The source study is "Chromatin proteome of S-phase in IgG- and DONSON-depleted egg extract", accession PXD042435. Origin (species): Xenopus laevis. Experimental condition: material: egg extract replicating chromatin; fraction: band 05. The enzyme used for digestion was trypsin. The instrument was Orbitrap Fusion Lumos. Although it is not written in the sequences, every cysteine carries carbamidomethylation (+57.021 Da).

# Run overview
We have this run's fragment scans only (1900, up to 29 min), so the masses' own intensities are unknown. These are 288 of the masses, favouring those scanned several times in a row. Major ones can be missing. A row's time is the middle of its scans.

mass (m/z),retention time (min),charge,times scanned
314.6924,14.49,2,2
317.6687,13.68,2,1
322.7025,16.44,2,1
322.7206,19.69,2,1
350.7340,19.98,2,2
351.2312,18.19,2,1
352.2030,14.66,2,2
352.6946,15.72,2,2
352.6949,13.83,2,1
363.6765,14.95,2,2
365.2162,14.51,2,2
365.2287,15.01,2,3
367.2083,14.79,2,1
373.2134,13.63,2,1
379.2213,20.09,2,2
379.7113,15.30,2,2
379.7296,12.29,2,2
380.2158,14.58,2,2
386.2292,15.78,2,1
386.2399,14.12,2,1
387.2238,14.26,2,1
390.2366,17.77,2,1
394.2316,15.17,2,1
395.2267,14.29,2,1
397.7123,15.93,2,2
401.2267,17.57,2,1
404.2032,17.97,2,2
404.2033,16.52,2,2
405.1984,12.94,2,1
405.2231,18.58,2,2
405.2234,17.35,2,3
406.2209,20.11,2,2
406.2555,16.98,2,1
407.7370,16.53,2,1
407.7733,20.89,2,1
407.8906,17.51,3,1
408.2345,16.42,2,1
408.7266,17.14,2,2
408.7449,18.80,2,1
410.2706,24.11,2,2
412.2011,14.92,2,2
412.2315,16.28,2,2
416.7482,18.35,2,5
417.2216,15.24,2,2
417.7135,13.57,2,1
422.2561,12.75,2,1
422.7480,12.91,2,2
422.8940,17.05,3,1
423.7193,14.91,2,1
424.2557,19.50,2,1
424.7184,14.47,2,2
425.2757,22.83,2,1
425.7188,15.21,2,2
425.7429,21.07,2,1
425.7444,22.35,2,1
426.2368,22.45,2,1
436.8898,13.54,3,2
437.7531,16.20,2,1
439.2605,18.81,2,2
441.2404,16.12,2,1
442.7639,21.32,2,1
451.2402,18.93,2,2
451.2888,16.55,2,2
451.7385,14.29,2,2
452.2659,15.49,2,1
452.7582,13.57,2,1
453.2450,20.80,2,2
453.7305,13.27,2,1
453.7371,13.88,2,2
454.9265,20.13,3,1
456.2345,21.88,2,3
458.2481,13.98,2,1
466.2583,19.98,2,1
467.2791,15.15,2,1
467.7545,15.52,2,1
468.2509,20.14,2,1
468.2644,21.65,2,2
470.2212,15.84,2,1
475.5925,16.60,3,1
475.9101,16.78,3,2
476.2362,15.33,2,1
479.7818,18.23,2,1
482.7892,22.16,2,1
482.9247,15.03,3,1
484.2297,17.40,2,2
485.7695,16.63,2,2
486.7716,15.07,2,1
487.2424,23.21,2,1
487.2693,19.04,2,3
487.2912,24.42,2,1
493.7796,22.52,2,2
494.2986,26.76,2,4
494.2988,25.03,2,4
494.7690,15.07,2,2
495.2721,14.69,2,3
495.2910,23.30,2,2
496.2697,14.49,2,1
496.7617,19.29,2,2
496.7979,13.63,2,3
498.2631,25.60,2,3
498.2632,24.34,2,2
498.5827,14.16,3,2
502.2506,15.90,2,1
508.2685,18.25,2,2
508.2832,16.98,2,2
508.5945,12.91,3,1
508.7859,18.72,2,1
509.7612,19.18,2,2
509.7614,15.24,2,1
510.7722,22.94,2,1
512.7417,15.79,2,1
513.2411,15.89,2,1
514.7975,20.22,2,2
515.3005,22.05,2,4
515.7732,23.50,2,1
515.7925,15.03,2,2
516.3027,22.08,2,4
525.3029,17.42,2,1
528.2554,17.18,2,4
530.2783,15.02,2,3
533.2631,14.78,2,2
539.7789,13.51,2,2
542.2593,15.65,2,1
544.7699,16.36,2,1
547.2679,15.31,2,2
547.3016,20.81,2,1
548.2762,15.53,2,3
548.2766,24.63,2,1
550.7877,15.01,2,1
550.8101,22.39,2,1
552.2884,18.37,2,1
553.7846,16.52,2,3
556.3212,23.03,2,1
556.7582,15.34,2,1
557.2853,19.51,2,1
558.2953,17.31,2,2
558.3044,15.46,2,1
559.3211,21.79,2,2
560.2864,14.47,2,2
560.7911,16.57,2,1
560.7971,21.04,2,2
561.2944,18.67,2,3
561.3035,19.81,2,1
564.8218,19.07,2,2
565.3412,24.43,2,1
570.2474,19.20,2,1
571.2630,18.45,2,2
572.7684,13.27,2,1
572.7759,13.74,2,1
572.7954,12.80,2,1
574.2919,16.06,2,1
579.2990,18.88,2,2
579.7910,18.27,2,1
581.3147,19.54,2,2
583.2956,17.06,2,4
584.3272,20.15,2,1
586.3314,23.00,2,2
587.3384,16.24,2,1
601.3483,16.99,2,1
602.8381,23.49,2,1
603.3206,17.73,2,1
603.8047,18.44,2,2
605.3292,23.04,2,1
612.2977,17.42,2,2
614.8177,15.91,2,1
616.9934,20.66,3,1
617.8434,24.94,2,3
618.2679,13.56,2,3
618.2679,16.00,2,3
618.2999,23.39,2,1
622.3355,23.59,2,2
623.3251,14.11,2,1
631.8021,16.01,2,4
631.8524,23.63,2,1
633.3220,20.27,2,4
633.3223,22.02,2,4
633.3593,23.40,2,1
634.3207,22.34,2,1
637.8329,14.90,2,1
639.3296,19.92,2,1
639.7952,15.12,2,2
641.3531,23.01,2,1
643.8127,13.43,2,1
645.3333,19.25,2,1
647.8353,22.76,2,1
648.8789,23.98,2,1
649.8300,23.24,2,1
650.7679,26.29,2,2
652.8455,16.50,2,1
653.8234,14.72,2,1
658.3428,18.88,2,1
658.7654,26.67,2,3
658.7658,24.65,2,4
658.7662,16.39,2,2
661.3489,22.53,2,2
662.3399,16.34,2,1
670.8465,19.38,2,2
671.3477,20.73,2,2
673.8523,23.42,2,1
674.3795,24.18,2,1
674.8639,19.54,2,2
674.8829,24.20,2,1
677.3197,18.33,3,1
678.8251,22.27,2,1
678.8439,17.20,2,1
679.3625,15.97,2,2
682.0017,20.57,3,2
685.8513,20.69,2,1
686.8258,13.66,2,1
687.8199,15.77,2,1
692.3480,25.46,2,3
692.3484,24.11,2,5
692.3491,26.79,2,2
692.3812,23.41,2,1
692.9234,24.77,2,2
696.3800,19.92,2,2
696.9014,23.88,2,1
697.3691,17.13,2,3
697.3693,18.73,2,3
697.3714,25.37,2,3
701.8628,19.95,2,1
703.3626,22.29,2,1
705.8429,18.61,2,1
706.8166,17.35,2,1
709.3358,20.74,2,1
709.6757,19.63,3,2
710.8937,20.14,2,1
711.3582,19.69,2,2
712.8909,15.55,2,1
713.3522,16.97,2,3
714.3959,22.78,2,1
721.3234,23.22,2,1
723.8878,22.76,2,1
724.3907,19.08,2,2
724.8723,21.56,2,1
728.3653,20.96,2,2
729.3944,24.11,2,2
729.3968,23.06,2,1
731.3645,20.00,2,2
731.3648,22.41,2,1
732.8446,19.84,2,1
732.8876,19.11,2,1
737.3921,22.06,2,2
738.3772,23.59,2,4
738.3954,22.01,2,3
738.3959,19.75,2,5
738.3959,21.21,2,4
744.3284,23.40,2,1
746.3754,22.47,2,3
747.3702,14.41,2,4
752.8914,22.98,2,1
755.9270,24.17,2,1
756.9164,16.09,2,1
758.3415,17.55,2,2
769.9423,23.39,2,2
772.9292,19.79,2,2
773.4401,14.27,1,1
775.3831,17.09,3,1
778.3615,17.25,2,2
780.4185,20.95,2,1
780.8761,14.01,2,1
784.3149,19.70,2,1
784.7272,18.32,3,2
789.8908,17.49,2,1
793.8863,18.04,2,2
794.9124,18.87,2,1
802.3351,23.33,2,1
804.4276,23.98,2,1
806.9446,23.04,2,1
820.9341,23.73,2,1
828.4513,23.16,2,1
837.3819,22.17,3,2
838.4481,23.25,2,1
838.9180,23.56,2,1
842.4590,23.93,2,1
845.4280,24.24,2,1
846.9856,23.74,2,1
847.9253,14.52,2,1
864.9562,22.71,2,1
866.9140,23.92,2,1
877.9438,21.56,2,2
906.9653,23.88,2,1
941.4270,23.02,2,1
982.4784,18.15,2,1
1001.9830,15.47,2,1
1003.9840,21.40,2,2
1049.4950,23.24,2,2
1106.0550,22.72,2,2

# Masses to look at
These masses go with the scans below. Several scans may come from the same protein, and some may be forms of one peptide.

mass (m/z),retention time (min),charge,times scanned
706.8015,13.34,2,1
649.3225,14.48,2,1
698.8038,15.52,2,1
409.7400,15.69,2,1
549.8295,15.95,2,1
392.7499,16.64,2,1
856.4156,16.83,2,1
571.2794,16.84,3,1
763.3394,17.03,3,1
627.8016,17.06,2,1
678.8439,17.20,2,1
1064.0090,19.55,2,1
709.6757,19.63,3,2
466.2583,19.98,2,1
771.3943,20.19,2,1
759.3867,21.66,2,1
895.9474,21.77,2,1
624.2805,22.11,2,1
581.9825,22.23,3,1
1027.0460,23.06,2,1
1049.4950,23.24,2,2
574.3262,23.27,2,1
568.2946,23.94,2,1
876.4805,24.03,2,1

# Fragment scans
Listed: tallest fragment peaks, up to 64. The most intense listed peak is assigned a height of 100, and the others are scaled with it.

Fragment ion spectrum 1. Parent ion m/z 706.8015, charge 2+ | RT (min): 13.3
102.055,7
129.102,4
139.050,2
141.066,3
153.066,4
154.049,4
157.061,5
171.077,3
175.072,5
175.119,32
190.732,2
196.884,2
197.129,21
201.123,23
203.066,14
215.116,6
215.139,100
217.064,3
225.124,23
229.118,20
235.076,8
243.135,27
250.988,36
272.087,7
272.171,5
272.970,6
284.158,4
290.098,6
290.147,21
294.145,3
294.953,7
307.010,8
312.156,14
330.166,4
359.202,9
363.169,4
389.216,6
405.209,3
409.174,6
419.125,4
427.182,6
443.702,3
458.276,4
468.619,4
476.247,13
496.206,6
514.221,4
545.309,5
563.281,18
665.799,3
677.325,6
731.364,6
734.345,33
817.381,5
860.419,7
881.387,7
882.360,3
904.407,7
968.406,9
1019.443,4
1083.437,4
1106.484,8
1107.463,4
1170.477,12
Sequence: ELSDSM(ox)GNSSVDR (secure)
Labelled peaks: 175.119 is y1 | 290.147 is y2 | 389.216 is y3 | 476.247 is y4 | 563.281 is y5 | 677.325 is y6 | 734.345 is y7 | 881.387 is y8 | 968.406 is y9 | 1083.437 is y10 | 1170.477 is y11 | 243.135 is b2 | 330.166 is b3 | 817.381 is y8-CH4SO | 1019.443 is y10-CH4SO | 225.124 is b2-H2O | 312.156 is b3-H2O | 427.182 is b4-H2O | 514.221 is b5-H2O | 102.055 is a1 | 215.139 is a2 | 157.061 is internal SS-H2O | 175.072 is internal SS | 201.123 is internal LS | 203.066 is internal SD | 217.064 is internal SM(ox)-H2O | 235.076 is internal SM(ox) | 272.087 is internal SDS-H2O | 290.098 is internal SDS

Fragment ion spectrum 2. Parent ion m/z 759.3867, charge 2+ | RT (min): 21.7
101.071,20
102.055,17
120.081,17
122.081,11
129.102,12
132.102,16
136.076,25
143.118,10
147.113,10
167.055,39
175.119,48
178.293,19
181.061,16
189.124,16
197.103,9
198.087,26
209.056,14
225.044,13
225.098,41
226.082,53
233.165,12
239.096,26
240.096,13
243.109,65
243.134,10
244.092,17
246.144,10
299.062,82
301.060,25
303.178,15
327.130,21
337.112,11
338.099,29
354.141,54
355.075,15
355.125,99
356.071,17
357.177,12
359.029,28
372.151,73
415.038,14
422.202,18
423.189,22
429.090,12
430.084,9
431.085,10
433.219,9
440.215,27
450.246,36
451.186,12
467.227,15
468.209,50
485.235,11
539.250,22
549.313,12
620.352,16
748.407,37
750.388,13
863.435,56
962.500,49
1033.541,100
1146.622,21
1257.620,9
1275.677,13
Sequence: QNEIAVDQAVFQR (secure)
Labelled peaks: 175.119 is y1 | 303.178 is y2 | 450.246 is y3 | 549.313 is y4 | 620.352 is y5 | 748.407 is y6 | 863.435 is y7 | 962.500 is y8 | 1033.541 is y9 | 1146.622 is y10 | 1275.677 is y11 | 243.109 is b2 | 372.151 is b3 | 485.235 is b4 | 433.219 is y3-NH3 | 225.098 is b2-H2O | 226.082 is b2-NH3 | 354.141 is b3-H2O | 355.125 is b3-NH3 | 467.227 is b4-H2O | 468.209 is b4-NH3 | 539.250 is b5-NH3 | 101.071 is a1 | 750.388 is precursor-H2O²⁺ | 243.134 is internal EI | 244.092 is internal NE | 357.177 is internal NEI | 102.055 is Imm-E | 120.081 is Imm-F

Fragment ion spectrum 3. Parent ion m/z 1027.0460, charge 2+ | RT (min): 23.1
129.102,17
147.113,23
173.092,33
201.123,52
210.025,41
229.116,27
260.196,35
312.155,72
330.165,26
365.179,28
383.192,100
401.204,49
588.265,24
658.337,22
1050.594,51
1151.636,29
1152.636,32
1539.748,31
Sequence: EVTAIDSSVTPQHLESVLK (probable)
Labelled peaks: 147.113 is y1 | 260.196 is y2 | 1050.594 is y9 | 1151.636 is y10 | 229.116 is b2 | 330.165 is b3 | 401.204 is b4 | 129.102 is y1-H2O | 312.155 is b3-H2O | 383.192 is b4-H2O | 201.123 is a2 | 173.092 is internal TA | 1152.636 is y10 M+1

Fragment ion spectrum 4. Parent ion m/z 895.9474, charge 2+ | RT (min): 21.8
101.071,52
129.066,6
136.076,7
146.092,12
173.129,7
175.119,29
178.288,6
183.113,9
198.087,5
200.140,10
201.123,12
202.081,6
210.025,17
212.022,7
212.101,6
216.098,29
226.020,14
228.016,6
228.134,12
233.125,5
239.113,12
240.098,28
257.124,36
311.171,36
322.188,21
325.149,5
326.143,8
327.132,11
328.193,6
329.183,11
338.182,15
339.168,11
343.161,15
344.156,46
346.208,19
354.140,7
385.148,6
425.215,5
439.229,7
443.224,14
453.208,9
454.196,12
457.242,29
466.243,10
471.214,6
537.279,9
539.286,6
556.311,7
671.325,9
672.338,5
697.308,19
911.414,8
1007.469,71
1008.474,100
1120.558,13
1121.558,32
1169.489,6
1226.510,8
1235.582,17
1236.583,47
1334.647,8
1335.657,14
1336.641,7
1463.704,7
Sequence: ISQQVDLPNVCAQYR (secure)
Labelled peaks: 175.119 is y1 | 338.182 is y2 | 466.243 is y3 | 537.279 is y4 | 697.308 is y5 | 1007.469 is y8 | 1120.558 is y9 | 1235.582 is y10 | 1334.647 is y11 | 201.123 is b2 | 329.183 is b3 | 457.242 is b4 | 556.311 is b5 | 671.325 is b6 | 183.113 is b2-H2O | 311.171 is b3-H2O | 439.229 is b4-H2O | 539.286 is b5-NH3 | 1236.583 is b11-H2O | 173.129 is a2 | 326.143 is internal SQQ-H2O | 343.161 is internal QVD | 344.156 is internal SQQ | 443.224 is internal SQQV | 101.071 is Imm-Q | 136.076 is Imm-Y

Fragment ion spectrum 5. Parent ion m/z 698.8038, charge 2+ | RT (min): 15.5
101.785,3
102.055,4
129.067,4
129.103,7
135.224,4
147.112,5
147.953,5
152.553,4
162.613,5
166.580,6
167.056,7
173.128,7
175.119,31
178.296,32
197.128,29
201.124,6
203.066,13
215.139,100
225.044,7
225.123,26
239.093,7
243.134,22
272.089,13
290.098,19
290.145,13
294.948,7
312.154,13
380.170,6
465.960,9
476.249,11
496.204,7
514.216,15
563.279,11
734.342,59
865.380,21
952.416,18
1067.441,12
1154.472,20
Compared with scan 1, this peptide measures about 16.00 Da lighter. The peaks in common include scan 1's b2, y1, y2, y4, y5 and y7. Moved by the same mass: scan 1's y8 to 865.380, y9 to 952.416, y10 to 1067.441, y11 to 1154.472.
Sequence: ELSDSMGNSSVDR (secure)
Labelled peaks: 175.119 is y1 | 290.145 is y2 | 476.249 is y4 | 563.279 is y5 | 734.342 is y7 | 865.380 is y8 | 952.416 is y9 | 1067.441 is y10 | 1154.472 is y11 | 243.134 is b2 | 225.123 is b2-H2O | 312.154 is b3-H2O | 514.216 is b5-H2O | 102.055 is a1 | 215.139 is a2 | 173.128 is internal LS-CO | 201.124 is internal LS | 203.066 is internal SD | 272.089 is internal SDS-H2O | 290.098 is internal SDS

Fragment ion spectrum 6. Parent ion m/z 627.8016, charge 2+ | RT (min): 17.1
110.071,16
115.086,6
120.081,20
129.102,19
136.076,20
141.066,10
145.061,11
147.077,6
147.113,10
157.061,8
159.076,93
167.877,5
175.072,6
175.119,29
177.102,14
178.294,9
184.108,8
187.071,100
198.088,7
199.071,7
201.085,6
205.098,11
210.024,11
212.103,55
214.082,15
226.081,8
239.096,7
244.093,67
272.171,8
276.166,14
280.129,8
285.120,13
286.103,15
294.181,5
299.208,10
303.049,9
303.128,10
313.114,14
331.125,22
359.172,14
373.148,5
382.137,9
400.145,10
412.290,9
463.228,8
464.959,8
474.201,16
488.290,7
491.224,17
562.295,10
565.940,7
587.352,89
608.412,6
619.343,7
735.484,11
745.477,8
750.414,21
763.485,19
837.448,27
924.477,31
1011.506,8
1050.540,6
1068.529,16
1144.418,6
Sequence: DAGSSSYPTLTR (secure)
Labelled peaks: 175.119 is y1 | 276.166 is y2 | 587.352 is y5 | 750.414 is y6 | 837.448 is y7 | 924.477 is y8 | 1011.506 is y9 | 1068.529 is y10 | 187.071 is b2 | 244.093 is b3 | 331.125 is b4 | 226.081 is b3-H2O | 313.114 is b4-H2O | 400.145 is b5-H2O | 159.076 is a2 | 303.128 is a4 | 145.061 is internal GS | 147.077 is internal SS-CO | 157.061 is internal SS-H2O | 175.072 is internal SS | 136.076 is Imm-Y

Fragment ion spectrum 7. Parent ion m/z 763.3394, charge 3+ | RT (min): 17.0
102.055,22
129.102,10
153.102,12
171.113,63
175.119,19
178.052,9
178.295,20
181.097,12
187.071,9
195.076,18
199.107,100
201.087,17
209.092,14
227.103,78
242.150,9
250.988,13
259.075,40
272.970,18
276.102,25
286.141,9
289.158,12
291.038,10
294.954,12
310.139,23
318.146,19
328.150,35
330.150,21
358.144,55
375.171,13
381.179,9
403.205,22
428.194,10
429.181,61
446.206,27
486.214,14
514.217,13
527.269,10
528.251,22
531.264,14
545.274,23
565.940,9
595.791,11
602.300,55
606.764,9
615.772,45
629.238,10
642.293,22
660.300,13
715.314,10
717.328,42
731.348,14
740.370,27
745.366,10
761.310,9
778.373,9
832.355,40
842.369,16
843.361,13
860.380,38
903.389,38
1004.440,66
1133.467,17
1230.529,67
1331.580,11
Sequence: QM(ox)VAVDAEPTPETADDAQNNR (secure)
Labelled peaks: 175.119 is y1 | 289.158 is y2 | 403.205 is y3 | 531.264 is y4 | 602.300 is y5 | 717.328 is y6 | 832.355 is y7 | 903.389 is y8 | 1004.440 is y9 | 1133.467 is y10 | 1230.529 is y11 | 615.772 is y11²⁺ | 1331.580 is y12 | 276.102 is b2 | 375.171 is b3 | 446.206 is b4 | 545.274 is b5 | 660.300 is b6 | 731.348 is b7 | 860.380 is b8 | 606.764 is y11-H2O²⁺ | 259.075 is b2-NH3 | 358.144 is b3-NH3 | 428.194 is b4-H2O | 429.181 is b4-NH3 | 527.269 is b5-H2O | 528.251 is b5-NH3 | 642.293 is b6-H2O | 842.369 is b8-H2O | 843.361 is b8-NH3 | 171.113 is internal VA | 181.097 is internal PT-H2O | 187.071 is internal DA | 199.107 is internal PT | 201.087 is internal AE | 209.092 is internal EP-H2O | 227.103 is internal EP | 286.141 is internal AVD | 310.139 is internal EPT-H2O | 318.146 is internal M(ox)VA | 328.150 is internal EPT | 514.217 is internal PETAD | 629.238 is internal PETADD | 102.055 is Imm-E

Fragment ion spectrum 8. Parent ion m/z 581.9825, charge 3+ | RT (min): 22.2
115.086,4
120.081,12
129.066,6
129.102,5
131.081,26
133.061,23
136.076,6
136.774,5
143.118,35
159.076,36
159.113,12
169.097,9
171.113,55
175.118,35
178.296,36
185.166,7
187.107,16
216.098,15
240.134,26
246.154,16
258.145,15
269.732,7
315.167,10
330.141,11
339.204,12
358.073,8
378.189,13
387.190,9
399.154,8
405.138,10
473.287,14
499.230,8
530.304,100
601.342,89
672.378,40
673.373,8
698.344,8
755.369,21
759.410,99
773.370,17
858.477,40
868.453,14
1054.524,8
Sequence: VASVSQNSLVSAAGNIAR (secure)
Labelled peaks: 175.118 is y1 | 246.154 is y2 | 473.287 is y4 | 530.304 is y5 | 601.342 is y6 | 672.378 is y7 | 759.410 is y8 | 858.477 is y9 | 171.113 is b2 | 258.145 is b3 | 240.134 is b3-H2O | 339.204 is b4-H2O | 755.369 is b8-H2O | 868.453 is b9-H2O | 143.118 is a2 | 129.066 is internal AG | 131.081 is internal AS-CO | 159.076 is internal AS | 159.113 is internal SV-CO | 169.097 is internal SV-H2O | 187.107 is internal SV | 216.098 is internal SQ | 315.167 is internal VSQ | 330.141 is internal SQN

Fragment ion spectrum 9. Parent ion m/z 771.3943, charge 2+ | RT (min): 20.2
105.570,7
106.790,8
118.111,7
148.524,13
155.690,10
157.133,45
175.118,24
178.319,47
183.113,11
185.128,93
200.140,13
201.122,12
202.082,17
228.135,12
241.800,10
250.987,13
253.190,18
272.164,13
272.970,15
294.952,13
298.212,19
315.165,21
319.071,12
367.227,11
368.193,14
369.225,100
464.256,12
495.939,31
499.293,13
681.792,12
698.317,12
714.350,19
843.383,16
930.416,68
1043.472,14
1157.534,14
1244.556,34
Sequence: IAISNLSESEEPPR (secure)
Labelled peaks: 175.118 is y1 | 369.225 is y3 | 714.350 is y6 | 843.383 is y7 | 930.416 is y8 | 1157.534 is y10 | 1244.556 is y11 | 185.128 is b2 | 298.212 is b3 | 499.293 is b5 | 367.227 is b4-H2O | 157.133 is a2 | 183.113 is internal IS-H2O | 200.140 is internal NL-CO | 201.122 is internal IS | 202.082 is internal SN | 228.135 is internal NL | 315.165 is internal ISN

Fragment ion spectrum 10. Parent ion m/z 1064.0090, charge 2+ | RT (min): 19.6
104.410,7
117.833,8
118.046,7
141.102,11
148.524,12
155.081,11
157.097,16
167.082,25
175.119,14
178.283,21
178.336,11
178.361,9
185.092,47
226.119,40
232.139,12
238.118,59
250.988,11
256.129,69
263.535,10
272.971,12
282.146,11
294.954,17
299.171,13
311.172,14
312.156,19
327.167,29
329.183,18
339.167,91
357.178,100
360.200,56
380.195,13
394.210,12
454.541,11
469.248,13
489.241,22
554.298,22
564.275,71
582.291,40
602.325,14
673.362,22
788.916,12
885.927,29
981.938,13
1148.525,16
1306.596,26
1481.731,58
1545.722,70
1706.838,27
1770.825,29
Sequence: PSATPGAPAASAAM(ox)QEALEGAGR (secure)
Labelled peaks: 175.119 is y1 | 232.139 is y2 | 360.200 is y4 | 489.241 is y5 | 602.325 is y6 | 673.362 is y7 | 1148.525 is y11 | 1306.596 is y13 | 1545.722 is y16 | 1770.825 is y19 | 885.927 is y19²⁺ | 185.092 is b2 | 256.129 is b3 | 357.178 is b4 | 582.291 is b7 | 1481.731 is y16-CH4SO | 1706.838 is y19-CH4SO | 167.082 is b2-H2O | 238.118 is b3-H2O | 339.167 is b4-H2O | 564.275 is b7-H2O | 157.097 is a2 | 329.183 is a4 | 155.081 is internal PG | 226.119 is internal PGA | 311.172 is internal APAA | 327.167 is internal ATPG | 394.210 is internal PGAPA

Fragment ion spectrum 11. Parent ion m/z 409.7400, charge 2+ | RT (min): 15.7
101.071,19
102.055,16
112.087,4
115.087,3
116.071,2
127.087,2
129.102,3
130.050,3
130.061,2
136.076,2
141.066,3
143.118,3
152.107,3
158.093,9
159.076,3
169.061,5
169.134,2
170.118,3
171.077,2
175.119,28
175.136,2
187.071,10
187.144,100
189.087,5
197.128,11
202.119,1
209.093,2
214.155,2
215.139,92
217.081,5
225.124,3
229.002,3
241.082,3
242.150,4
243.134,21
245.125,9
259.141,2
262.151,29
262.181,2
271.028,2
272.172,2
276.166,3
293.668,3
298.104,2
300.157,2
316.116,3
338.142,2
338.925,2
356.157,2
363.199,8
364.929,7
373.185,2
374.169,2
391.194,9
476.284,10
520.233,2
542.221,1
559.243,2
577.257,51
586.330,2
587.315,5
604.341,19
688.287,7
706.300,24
Sequence: TIQSLTR (outside chance); TLQLSTR (outside chance)
More than one peptide fits the precursor and some of the fragments.
Labelled peaks for the first candidate: 175.119 is y1 | 276.166 is y2 | 476.284 is y4 | 604.341 is y5 | 215.139 is b2 | 158.093 is y1-NH3 | 259.141 is y2-NH3 | 586.330 is y5-H2O | 587.315 is y5-NH3 | 293.668 is y5-H2O²⁺ | 197.128 is b2-H2O | 187.144 is a2 | 214.155 is internal IQ-CO | 242.150 is internal IQ | 101.071 is Imm-Q | 112.087 is Imm-R-NH3

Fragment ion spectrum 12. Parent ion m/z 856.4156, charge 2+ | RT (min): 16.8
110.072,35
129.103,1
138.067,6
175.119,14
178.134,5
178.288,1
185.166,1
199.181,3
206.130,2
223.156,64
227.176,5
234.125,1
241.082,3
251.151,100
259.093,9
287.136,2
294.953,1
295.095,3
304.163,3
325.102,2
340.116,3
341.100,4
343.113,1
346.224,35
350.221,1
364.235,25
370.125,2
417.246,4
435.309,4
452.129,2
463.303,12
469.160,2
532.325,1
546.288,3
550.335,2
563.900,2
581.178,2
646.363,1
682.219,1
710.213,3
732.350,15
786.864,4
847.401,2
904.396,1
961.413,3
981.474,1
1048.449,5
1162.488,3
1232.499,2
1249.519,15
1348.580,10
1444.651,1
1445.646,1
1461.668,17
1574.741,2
Sequence: HLLVSNSGGDGEEIER (secure)
Labelled peaks: 175.119 is y1 | 304.163 is y2 | 417.246 is y3 | 546.288 is y4 | 732.350 is y6 | 904.396 is y8 | 961.413 is y9 | 1048.449 is y10 | 1162.488 is y11 | 1249.519 is y12 | 1348.580 is y13 | 1461.668 is y14 | 1574.741 is y15 | 251.151 is b2 | 364.235 is b3 | 463.303 is b4 | 550.335 is b5 | 287.136 is y2-NH3 | 1232.499 is y12-NH3 | 1444.651 is y14-NH3 | 346.224 is b3-H2O | 532.325 is b5-H2O | 646.363 is b6-H2O | 223.156 is a2 | 435.309 is a4 | 847.401 is precursor-H2O²⁺ | 199.181 is internal LL-CO | 227.176 is internal LL | 241.082 is internal EE-H2O | 259.093 is internal EE | 110.072 is Imm-H | 1445.646 is y14-NH3 M+1

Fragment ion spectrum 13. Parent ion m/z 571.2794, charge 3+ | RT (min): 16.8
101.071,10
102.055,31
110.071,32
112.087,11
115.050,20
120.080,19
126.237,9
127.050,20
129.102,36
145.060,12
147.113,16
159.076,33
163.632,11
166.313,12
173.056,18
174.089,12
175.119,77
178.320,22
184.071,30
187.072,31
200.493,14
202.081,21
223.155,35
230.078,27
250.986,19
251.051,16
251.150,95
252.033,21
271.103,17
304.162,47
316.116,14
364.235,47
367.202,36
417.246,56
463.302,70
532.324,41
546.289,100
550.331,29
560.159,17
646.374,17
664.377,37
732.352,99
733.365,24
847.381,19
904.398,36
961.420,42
Same neutral mass as scan 12, in a different charge state and at about the same time. The peaks in common include scan 12's b5, y1, y2, y3, y4, y6, y8 and y9.
Sequence: HLLVSNSGGDGEEIER (secure)
Labelled peaks: 175.119 is y1 | 304.162 is y2 | 417.246 is y3 | 546.289 is y4 | 732.352 is y6 | 847.381 is y7 | 904.398 is y8 | 961.420 is y9 | 251.150 is b2 | 364.235 is b3 | 463.302 is b4 | 550.331 is b5 | 664.377 is b6 | 532.324 is b5-H2O | 646.374 is b6-H2O | 367.202 is b7-H2O²⁺ | 223.155 is a2 | 115.050 is internal GG | 127.050 is internal SG-H2O | 145.060 is internal SG | 159.076 is internal GE-CO | 173.056 is internal GD | 174.089 is internal SN-CO | 184.071 is internal SN-H2O | 187.072 is internal GE | 202.081 is internal SN | 230.078 is internal GGD | 316.116 is internal GEE | 102.055 is Imm-E | 110.071 is Imm-H | 112.087 is Imm-R-NH3

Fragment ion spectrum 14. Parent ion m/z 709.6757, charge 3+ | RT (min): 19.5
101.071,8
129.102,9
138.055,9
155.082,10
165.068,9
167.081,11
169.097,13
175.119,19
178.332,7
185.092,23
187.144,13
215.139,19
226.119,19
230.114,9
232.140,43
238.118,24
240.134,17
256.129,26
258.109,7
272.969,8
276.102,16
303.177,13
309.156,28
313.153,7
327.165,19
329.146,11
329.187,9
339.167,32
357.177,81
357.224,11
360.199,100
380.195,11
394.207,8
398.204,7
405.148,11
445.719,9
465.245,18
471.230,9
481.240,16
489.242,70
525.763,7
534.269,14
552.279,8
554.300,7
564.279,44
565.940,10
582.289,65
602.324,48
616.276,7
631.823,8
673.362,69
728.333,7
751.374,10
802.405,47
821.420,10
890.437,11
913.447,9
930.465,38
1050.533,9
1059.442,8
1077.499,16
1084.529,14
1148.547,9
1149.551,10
The same neutral mass as scan 10, in a different charge state and at about the same time. Recurring here: scan 10's b7, y1, y2, y4, y5, y6, y7 and y11.
Sequence: PSATPGAPAASAAM(ox)QEALEGAGR (secure)
Labelled peaks: 175.119 is y1 | 232.140 is y2 | 303.177 is y3 | 360.199 is y4 | 489.242 is y5 | 602.324 is y6 | 673.362 is y7 | 802.405 is y8 | 930.465 is y9 | 1077.499 is y10 | 1148.547 is y11 | 185.092 is b2 | 256.129 is b3 | 357.177 is b4 | 582.289 is b7 | 821.420 is b10 | 471.230 is y5-H2O | 167.081 is b2-H2O | 238.118 is b3-H2O | 339.167 is b4-H2O | 564.279 is b7-H2O | 890.437 is b11-H2O | 155.082 is internal PG | 169.097 is internal AP | 226.119 is internal PGA | 230.114 is internal AAS | 240.134 is internal APA | 258.109 is internal QE | 276.102 is internal M(ox)Q | 327.165 is internal ATPG | 329.146 is internal QEA | 394.207 is internal PGAPA | 398.204 is internal PAASA | 465.245 is internal PGAPAA | 101.071 is Imm-Q | 1149.551 is y11 M+1

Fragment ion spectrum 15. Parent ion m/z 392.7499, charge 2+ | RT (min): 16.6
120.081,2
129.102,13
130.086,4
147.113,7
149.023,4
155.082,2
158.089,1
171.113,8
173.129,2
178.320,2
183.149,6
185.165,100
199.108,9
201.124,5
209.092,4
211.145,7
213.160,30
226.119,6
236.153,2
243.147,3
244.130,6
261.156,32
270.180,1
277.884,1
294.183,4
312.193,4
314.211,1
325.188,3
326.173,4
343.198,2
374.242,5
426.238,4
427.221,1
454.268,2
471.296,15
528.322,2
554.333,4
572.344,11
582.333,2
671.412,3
Sequence: IVTPLNK (secure)
Labelled peaks: 147.113 is y1 | 261.156 is y2 | 374.242 is y3 | 471.296 is y4 | 236.153 is y4²⁺ | 572.344 is y5 | 671.412 is y6 | 213.160 is b2 | 314.211 is b3 | 129.102 is y1-H2O | 130.086 is y1-NH3 | 243.147 is y2-H2O | 244.130 is y2-NH3 | 454.268 is y4-NH3 | 554.333 is y5-H2O | 185.165 is a2 | 171.113 is internal TP-CO | 173.129 is internal VT-CO | 183.149 is internal PL-CO | 199.108 is internal TP | 201.124 is internal VT | 211.145 is internal PL | 294.183 is internal TPL-H2O | 312.193 is internal TPL | 325.188 is internal PLN | 426.238 is internal TPLN

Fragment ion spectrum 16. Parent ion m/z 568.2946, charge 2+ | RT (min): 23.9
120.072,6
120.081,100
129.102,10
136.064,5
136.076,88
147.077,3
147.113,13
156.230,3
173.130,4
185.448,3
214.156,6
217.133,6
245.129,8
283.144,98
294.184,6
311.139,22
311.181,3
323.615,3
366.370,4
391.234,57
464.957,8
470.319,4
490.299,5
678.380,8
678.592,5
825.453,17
Sequence: FYFSTVPFK (secure)
Labelled peaks: 147.113 is y1 | 294.184 is y2 | 391.234 is y3 | 490.299 is y4 | 678.380 is y6 | 825.453 is y7 | 311.139 is b2 | 129.102 is y1-H2O | 283.144 is a2 | 217.133 is internal PF-CO | 245.129 is internal PF | 120.081 is Imm-F | 136.076 is Imm-Y

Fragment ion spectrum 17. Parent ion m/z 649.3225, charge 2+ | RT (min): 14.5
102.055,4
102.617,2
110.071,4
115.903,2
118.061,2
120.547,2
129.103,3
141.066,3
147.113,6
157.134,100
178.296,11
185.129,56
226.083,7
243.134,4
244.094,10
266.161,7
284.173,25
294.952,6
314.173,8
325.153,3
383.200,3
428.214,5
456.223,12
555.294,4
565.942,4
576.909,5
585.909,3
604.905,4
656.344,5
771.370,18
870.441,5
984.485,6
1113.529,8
Sequence: AIENVDTVGDHK (secure)
Labelled peaks: 147.113 is y1 | 284.173 is y2 | 456.223 is y4 | 555.294 is y5 | 656.344 is y6 | 771.370 is y7 | 870.441 is y8 | 984.485 is y9 | 1113.529 is y10 | 185.129 is b2 | 314.173 is b3 | 428.214 is b4 | 129.103 is y1-H2O | 266.161 is y2-H2O | 157.134 is a2 | 226.083 is internal EN-H2O | 243.134 is internal IE | 244.094 is internal EN | 102.055 is Imm-E | 110.071 is Imm-H

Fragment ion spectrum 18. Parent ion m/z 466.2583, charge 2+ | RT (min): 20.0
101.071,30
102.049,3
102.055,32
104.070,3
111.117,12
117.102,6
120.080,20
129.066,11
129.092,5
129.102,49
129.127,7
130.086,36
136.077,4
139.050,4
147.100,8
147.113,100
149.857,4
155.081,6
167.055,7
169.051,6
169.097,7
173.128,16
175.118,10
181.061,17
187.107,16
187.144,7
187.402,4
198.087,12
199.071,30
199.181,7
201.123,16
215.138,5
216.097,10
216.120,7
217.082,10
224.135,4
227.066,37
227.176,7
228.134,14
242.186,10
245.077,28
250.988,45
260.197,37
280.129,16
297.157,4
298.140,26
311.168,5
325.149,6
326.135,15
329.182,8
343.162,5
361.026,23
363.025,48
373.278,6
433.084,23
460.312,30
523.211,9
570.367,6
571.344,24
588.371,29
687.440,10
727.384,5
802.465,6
Sequence: EDVQSLLK (secure)
Labelled peaks: 147.113 is y1 | 260.197 is y2 | 373.278 is y3 | 460.312 is y4 | 588.371 is y5 | 687.440 is y6 | 802.465 is y7 | 245.077 is b2 | 129.102 is y1-H2O | 130.086 is y1-NH3 | 242.186 is y2-H2O | 571.344 is y5-NH3 | 227.066 is b2-H2O | 326.135 is b3-H2O | 102.055 is a1 | 217.082 is a2 | 173.128 is internal SL-CO | 198.087 is internal QS-H2O | 199.181 is internal LL-CO | 201.123 is internal SL | 216.097 is internal QS | 227.176 is internal LL | 228.134 is internal VQ | 329.182 is internal QSL | 343.162 is internal DVQ | 101.071 is Imm-Q

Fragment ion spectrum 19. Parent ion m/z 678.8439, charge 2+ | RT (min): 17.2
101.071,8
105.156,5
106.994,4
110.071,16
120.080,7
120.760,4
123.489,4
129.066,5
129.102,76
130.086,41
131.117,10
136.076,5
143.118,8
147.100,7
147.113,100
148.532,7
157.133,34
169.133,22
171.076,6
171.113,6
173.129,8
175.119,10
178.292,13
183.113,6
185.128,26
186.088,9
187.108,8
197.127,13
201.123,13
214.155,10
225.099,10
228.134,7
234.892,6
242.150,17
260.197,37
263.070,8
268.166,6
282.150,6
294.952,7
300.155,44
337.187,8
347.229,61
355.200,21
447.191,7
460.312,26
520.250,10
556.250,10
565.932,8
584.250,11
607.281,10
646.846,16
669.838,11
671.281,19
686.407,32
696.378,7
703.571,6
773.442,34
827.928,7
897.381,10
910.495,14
Sequence: LADM(ox)HSPEISLK (secure)
Labelled peaks: 147.113 is y1 | 260.197 is y2 | 347.229 is y3 | 460.312 is y4 | 686.407 is y6 | 773.442 is y7 | 910.495 is y8 | 185.128 is b2 | 300.155 is b3 | 447.191 is b4 | 584.250 is b5 | 671.281 is b6 | 897.381 is b8 | 129.102 is y1-H2O | 130.086 is y1-NH3 | 520.250 is b5-CH4SO | 607.281 is b6-CH4SO | 157.133 is a2 | 556.250 is a5 | 646.846 is precursor-CH4SO²⁺ | 669.838 is precursor-H2O²⁺ | 173.129 is internal IS-CO | 183.113 is internal IS-H2O | 201.123 is internal IS | 225.099 is internal HS | 263.070 is internal DM(ox) | 110.071 is Imm-H

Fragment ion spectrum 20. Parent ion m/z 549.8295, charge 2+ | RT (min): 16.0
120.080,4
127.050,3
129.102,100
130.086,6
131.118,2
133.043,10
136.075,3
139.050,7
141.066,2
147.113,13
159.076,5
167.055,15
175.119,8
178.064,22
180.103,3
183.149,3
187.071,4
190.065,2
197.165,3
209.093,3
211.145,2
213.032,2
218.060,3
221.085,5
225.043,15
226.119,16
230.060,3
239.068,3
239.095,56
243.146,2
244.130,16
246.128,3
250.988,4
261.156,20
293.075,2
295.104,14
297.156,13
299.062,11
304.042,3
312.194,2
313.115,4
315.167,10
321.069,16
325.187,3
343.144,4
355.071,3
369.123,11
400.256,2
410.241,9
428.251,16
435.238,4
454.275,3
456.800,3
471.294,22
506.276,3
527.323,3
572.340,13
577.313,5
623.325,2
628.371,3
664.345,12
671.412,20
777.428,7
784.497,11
Against scan 15, this peptide measures about 314.16 Da heavier. Recurring here: that scan's y1, y2, y4, y5 and y6. Shifted by that mass: scan 15's b2 to 527.323 (b5 here), b3 to 628.371 (b6 here).
Sequence: ADKIVTPLNK (secure)
Labelled peaks: 147.113 is y1 | 261.156 is y2 | 471.294 is y4 | 572.340 is y5 | 671.412 is y6 | 784.497 is y7 | 456.800 is y8²⁺ | 187.071 is b2 | 315.167 is b3 | 428.251 is b4 | 527.323 is b5 | 628.371 is b6 | 129.102 is y1-H2O | 130.086 is y1-NH3 | 243.146 is y2-H2O | 244.130 is y2-NH3 | 454.275 is y4-NH3 | 297.156 is b3-H2O | 410.241 is b4-H2O | 159.076 is a2 | 400.256 is a4 | 312.194 is internal TPL | 325.187 is internal PLN

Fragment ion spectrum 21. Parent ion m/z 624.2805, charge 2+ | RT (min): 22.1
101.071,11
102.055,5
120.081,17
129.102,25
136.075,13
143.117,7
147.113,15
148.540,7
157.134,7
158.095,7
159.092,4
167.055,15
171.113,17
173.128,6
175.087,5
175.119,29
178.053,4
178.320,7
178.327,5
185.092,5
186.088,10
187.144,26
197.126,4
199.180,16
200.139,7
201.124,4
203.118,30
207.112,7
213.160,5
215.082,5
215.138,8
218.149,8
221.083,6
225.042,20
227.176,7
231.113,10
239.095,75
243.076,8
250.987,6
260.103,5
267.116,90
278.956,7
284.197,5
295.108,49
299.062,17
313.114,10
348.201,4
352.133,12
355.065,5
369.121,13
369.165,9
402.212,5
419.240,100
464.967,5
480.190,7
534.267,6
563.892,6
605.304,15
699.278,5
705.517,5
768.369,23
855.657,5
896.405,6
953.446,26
Sequence: M(ox)FGQYADPFR (secure)
Labelled peaks: 175.119 is y1 | 419.240 is y3 | 534.267 is y4 | 605.304 is y5 | 768.369 is y6 | 953.446 is y8 | 295.108 is b2 | 352.133 is b3 | 480.190 is b4 | 158.095 is y1-NH3 | 402.212 is y3-NH3 | 231.113 is b2-CH4SO | 267.116 is a2 | 186.088 is internal GQ | 101.071 is Imm-Q | 120.081 is Imm-F | 136.075 is Imm-Y

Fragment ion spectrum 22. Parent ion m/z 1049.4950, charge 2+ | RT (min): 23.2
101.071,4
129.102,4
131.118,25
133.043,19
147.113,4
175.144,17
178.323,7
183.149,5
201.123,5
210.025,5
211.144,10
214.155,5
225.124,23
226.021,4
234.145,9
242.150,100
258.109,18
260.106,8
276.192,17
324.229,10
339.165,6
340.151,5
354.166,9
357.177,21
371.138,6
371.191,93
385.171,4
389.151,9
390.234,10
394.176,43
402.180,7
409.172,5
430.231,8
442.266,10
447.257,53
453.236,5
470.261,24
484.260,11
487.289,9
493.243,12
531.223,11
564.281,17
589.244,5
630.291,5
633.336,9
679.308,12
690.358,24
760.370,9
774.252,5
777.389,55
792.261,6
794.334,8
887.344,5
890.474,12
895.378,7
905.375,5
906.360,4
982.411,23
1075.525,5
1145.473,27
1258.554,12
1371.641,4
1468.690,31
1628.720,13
Sequence: LQEVCPLLYSTDDAVCSK (secure)
Labelled peaks: 147.113 is y1 | 234.145 is y2 | 394.176 is y3 | 493.243 is y4 | 564.281 is y5 | 679.308 is y6 | 794.334 is y7 | 895.378 is y8 | 982.411 is y9 | 1145.473 is y10 | 1258.554 is y11 | 1371.641 is y12 | 1468.690 is y13 | 1628.720 is y14 | 242.150 is b2 | 371.191 is b3 | 470.261 is b4 | 630.291 is b5 | 129.102 is y1-H2O | 225.124 is b2-NH3 | 354.166 is b3-NH3 | 453.236 is b4-NH3 | 214.155 is a2 | 442.266 is a4 | 183.149 is internal PL-CO | 211.144 is internal PL | 258.109 is internal QE | 260.106 is internal VC | 324.229 is internal PLL | 339.165 is internal QEV-H2O | 357.177 is internal QEV | 371.138 is internal EVC-H2O | 389.151 is internal EVC | 484.260 is internal CPLL | 487.289 is internal PLLY | 101.071 is Imm-Q | 133.043 is Imm-C(cam)

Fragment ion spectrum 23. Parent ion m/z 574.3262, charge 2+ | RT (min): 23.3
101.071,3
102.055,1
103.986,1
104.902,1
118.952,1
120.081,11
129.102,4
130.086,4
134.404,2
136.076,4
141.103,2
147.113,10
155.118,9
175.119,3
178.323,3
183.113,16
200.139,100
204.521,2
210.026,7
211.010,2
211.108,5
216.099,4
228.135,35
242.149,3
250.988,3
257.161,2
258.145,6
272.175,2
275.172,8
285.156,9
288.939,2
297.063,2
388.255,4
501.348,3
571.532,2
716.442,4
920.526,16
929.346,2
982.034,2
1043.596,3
Sequence: NLGFSQLLQK (secure)
Labelled peaks: 147.113 is y1 | 275.172 is y2 | 388.255 is y3 | 501.348 is y4 | 716.442 is y6 | 920.526 is y8 | 228.135 is b2 | 285.156 is b3 | 129.102 is y1-H2O | 130.086 is y1-NH3 | 258.145 is y2-NH3 | 211.108 is b2-NH3 | 200.139 is a2 | 257.161 is a3 | 216.099 is internal SQ | 242.149 is internal QL | 101.071 is Imm-Q | 120.081 is Imm-F

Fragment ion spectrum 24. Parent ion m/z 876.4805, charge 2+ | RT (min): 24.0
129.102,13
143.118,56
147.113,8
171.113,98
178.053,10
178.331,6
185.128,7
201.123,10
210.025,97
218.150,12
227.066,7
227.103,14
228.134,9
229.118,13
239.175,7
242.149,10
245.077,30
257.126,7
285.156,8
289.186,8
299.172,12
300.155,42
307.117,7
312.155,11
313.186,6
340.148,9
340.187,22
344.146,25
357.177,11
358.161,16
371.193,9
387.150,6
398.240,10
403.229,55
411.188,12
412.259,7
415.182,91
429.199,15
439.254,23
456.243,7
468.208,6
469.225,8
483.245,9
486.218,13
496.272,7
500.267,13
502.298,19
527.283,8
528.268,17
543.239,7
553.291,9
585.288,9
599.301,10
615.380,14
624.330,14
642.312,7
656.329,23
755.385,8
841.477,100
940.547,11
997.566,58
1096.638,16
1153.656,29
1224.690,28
Sequence: AVEDIAGVGVPELVNAAK (secure)
Labelled peaks: 147.113 is y1 | 218.150 is y2 | 289.186 is y3 | 403.229 is y4 | 502.298 is y5 | 615.380 is y6 | 841.477 is y8 | 940.547 is y9 | 997.566 is y10 | 1096.638 is y11 | 1153.656 is y12 | 1224.690 is y13 | 171.113 is b2 | 300.155 is b3 | 415.182 is b4 | 528.268 is b5 | 599.301 is b6 | 656.329 is b7 | 129.102 is y1-H2O | 201.123 is y2-NH3 | 143.118 is a2 | 185.128 is internal IA | 227.066 is internal ED-H2O | 227.103 is internal PE | 228.134 is internal AGV | 229.118 is internal VE | 242.149 is internal IAG | 245.077 is internal ED | 257.126 is internal NAA | 285.156 is internal VNA | 313.186 is internal GVGV | 340.148 is internal EDI-H2O | 340.187 is internal PEL | 344.146 is internal VED | 357.177 is internal DIAG | 358.161 is internal EDI | 398.240 is internal LVNA | 429.199 is internal EDIA | 439.254 is internal VPEL | 456.243 is internal ELVN | 624.330 is internal PELVNA

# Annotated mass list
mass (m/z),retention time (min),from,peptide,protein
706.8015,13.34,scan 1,ELSDSM(ox)GNSSVDR,nup155.L
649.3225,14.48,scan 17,AIENVDTVGDHK,fancd2.L
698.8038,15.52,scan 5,ELSDSMGNSSVDR,nup155.L
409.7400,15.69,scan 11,TIQSLTR (only a guess),-
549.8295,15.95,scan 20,ADKIVTPLNK,nup155.L
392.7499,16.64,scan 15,IVTPLNK,nup155.L
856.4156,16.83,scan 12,HLLVSNSGGDGEEIER,nup155.L
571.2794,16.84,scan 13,HLLVSNSGGDGEEIER,nup155.L
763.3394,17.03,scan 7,QM(ox)VAVDAEPTPETADDAQNNR,incenp-b
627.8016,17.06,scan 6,DAGSSSYPTLTR,fancd2.L
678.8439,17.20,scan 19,LADM(ox)HSPEISLK,nup155.L
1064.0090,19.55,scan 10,PSATPGAPAASAAM(ox)QEALEGAGR,nup155.L
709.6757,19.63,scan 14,PSATPGAPAASAAM(ox)QEALEGAGR,nup155.L
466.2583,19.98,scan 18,EDVQSLLK,fancd2.L
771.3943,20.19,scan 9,IAISNLSESEEPPR,incenp-b
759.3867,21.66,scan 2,QNEIAVDQAVFQR,fancd2.L
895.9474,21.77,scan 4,ISQQVDLPNVCAQYR,nup155.L
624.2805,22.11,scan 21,M(ox)FGQYADPFR,nup155.L
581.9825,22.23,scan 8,VASVSQNSLVSAAGNIAR,nup155.L
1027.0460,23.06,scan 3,EVTAIDSSVTPQHLESVLK,nup155.L
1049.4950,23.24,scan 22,LQEVCPLLYSTDDAVCSK,nup155.L
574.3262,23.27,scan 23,NLGFSQLLQK,fancd2.L
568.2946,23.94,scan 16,FYFSTVPFK,nup155.L
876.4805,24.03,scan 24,AVEDIAGVGVPELVNAAK,fancd2.L

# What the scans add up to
- Scans 1, 3, 4, 5, 8, 10, 12, 13, 14, 15, 16, 19, 20, 21 and 22: 12 peptides of Nuclear pore complex protein Nup155 (nup155.L, Q7ZWL0). These scans cover residues 2-24, 309-326, 362-370, 463-472, 516-531, 688-706, 856-873, 904-918, 1098-1109, 1185-1194 and 1225-1237 of its 1388 residues.
- Scans 2, 6, 17, 18, 23 and 24: 6 peptides of FA complementation group D2 L homeolog isoform X1 (fancd2.L, A0A1L8GP71). These scans cover residues 66-78, 368-379, 990-999, 1192-1221 and 1315-1322 of its 1445 residues.
- Scans 7 and 9: 2 peptides of Inner centromere protein B (incenp-b, Q32N93). These scans cover residues 387-400 and 405-425 of its 892 residues.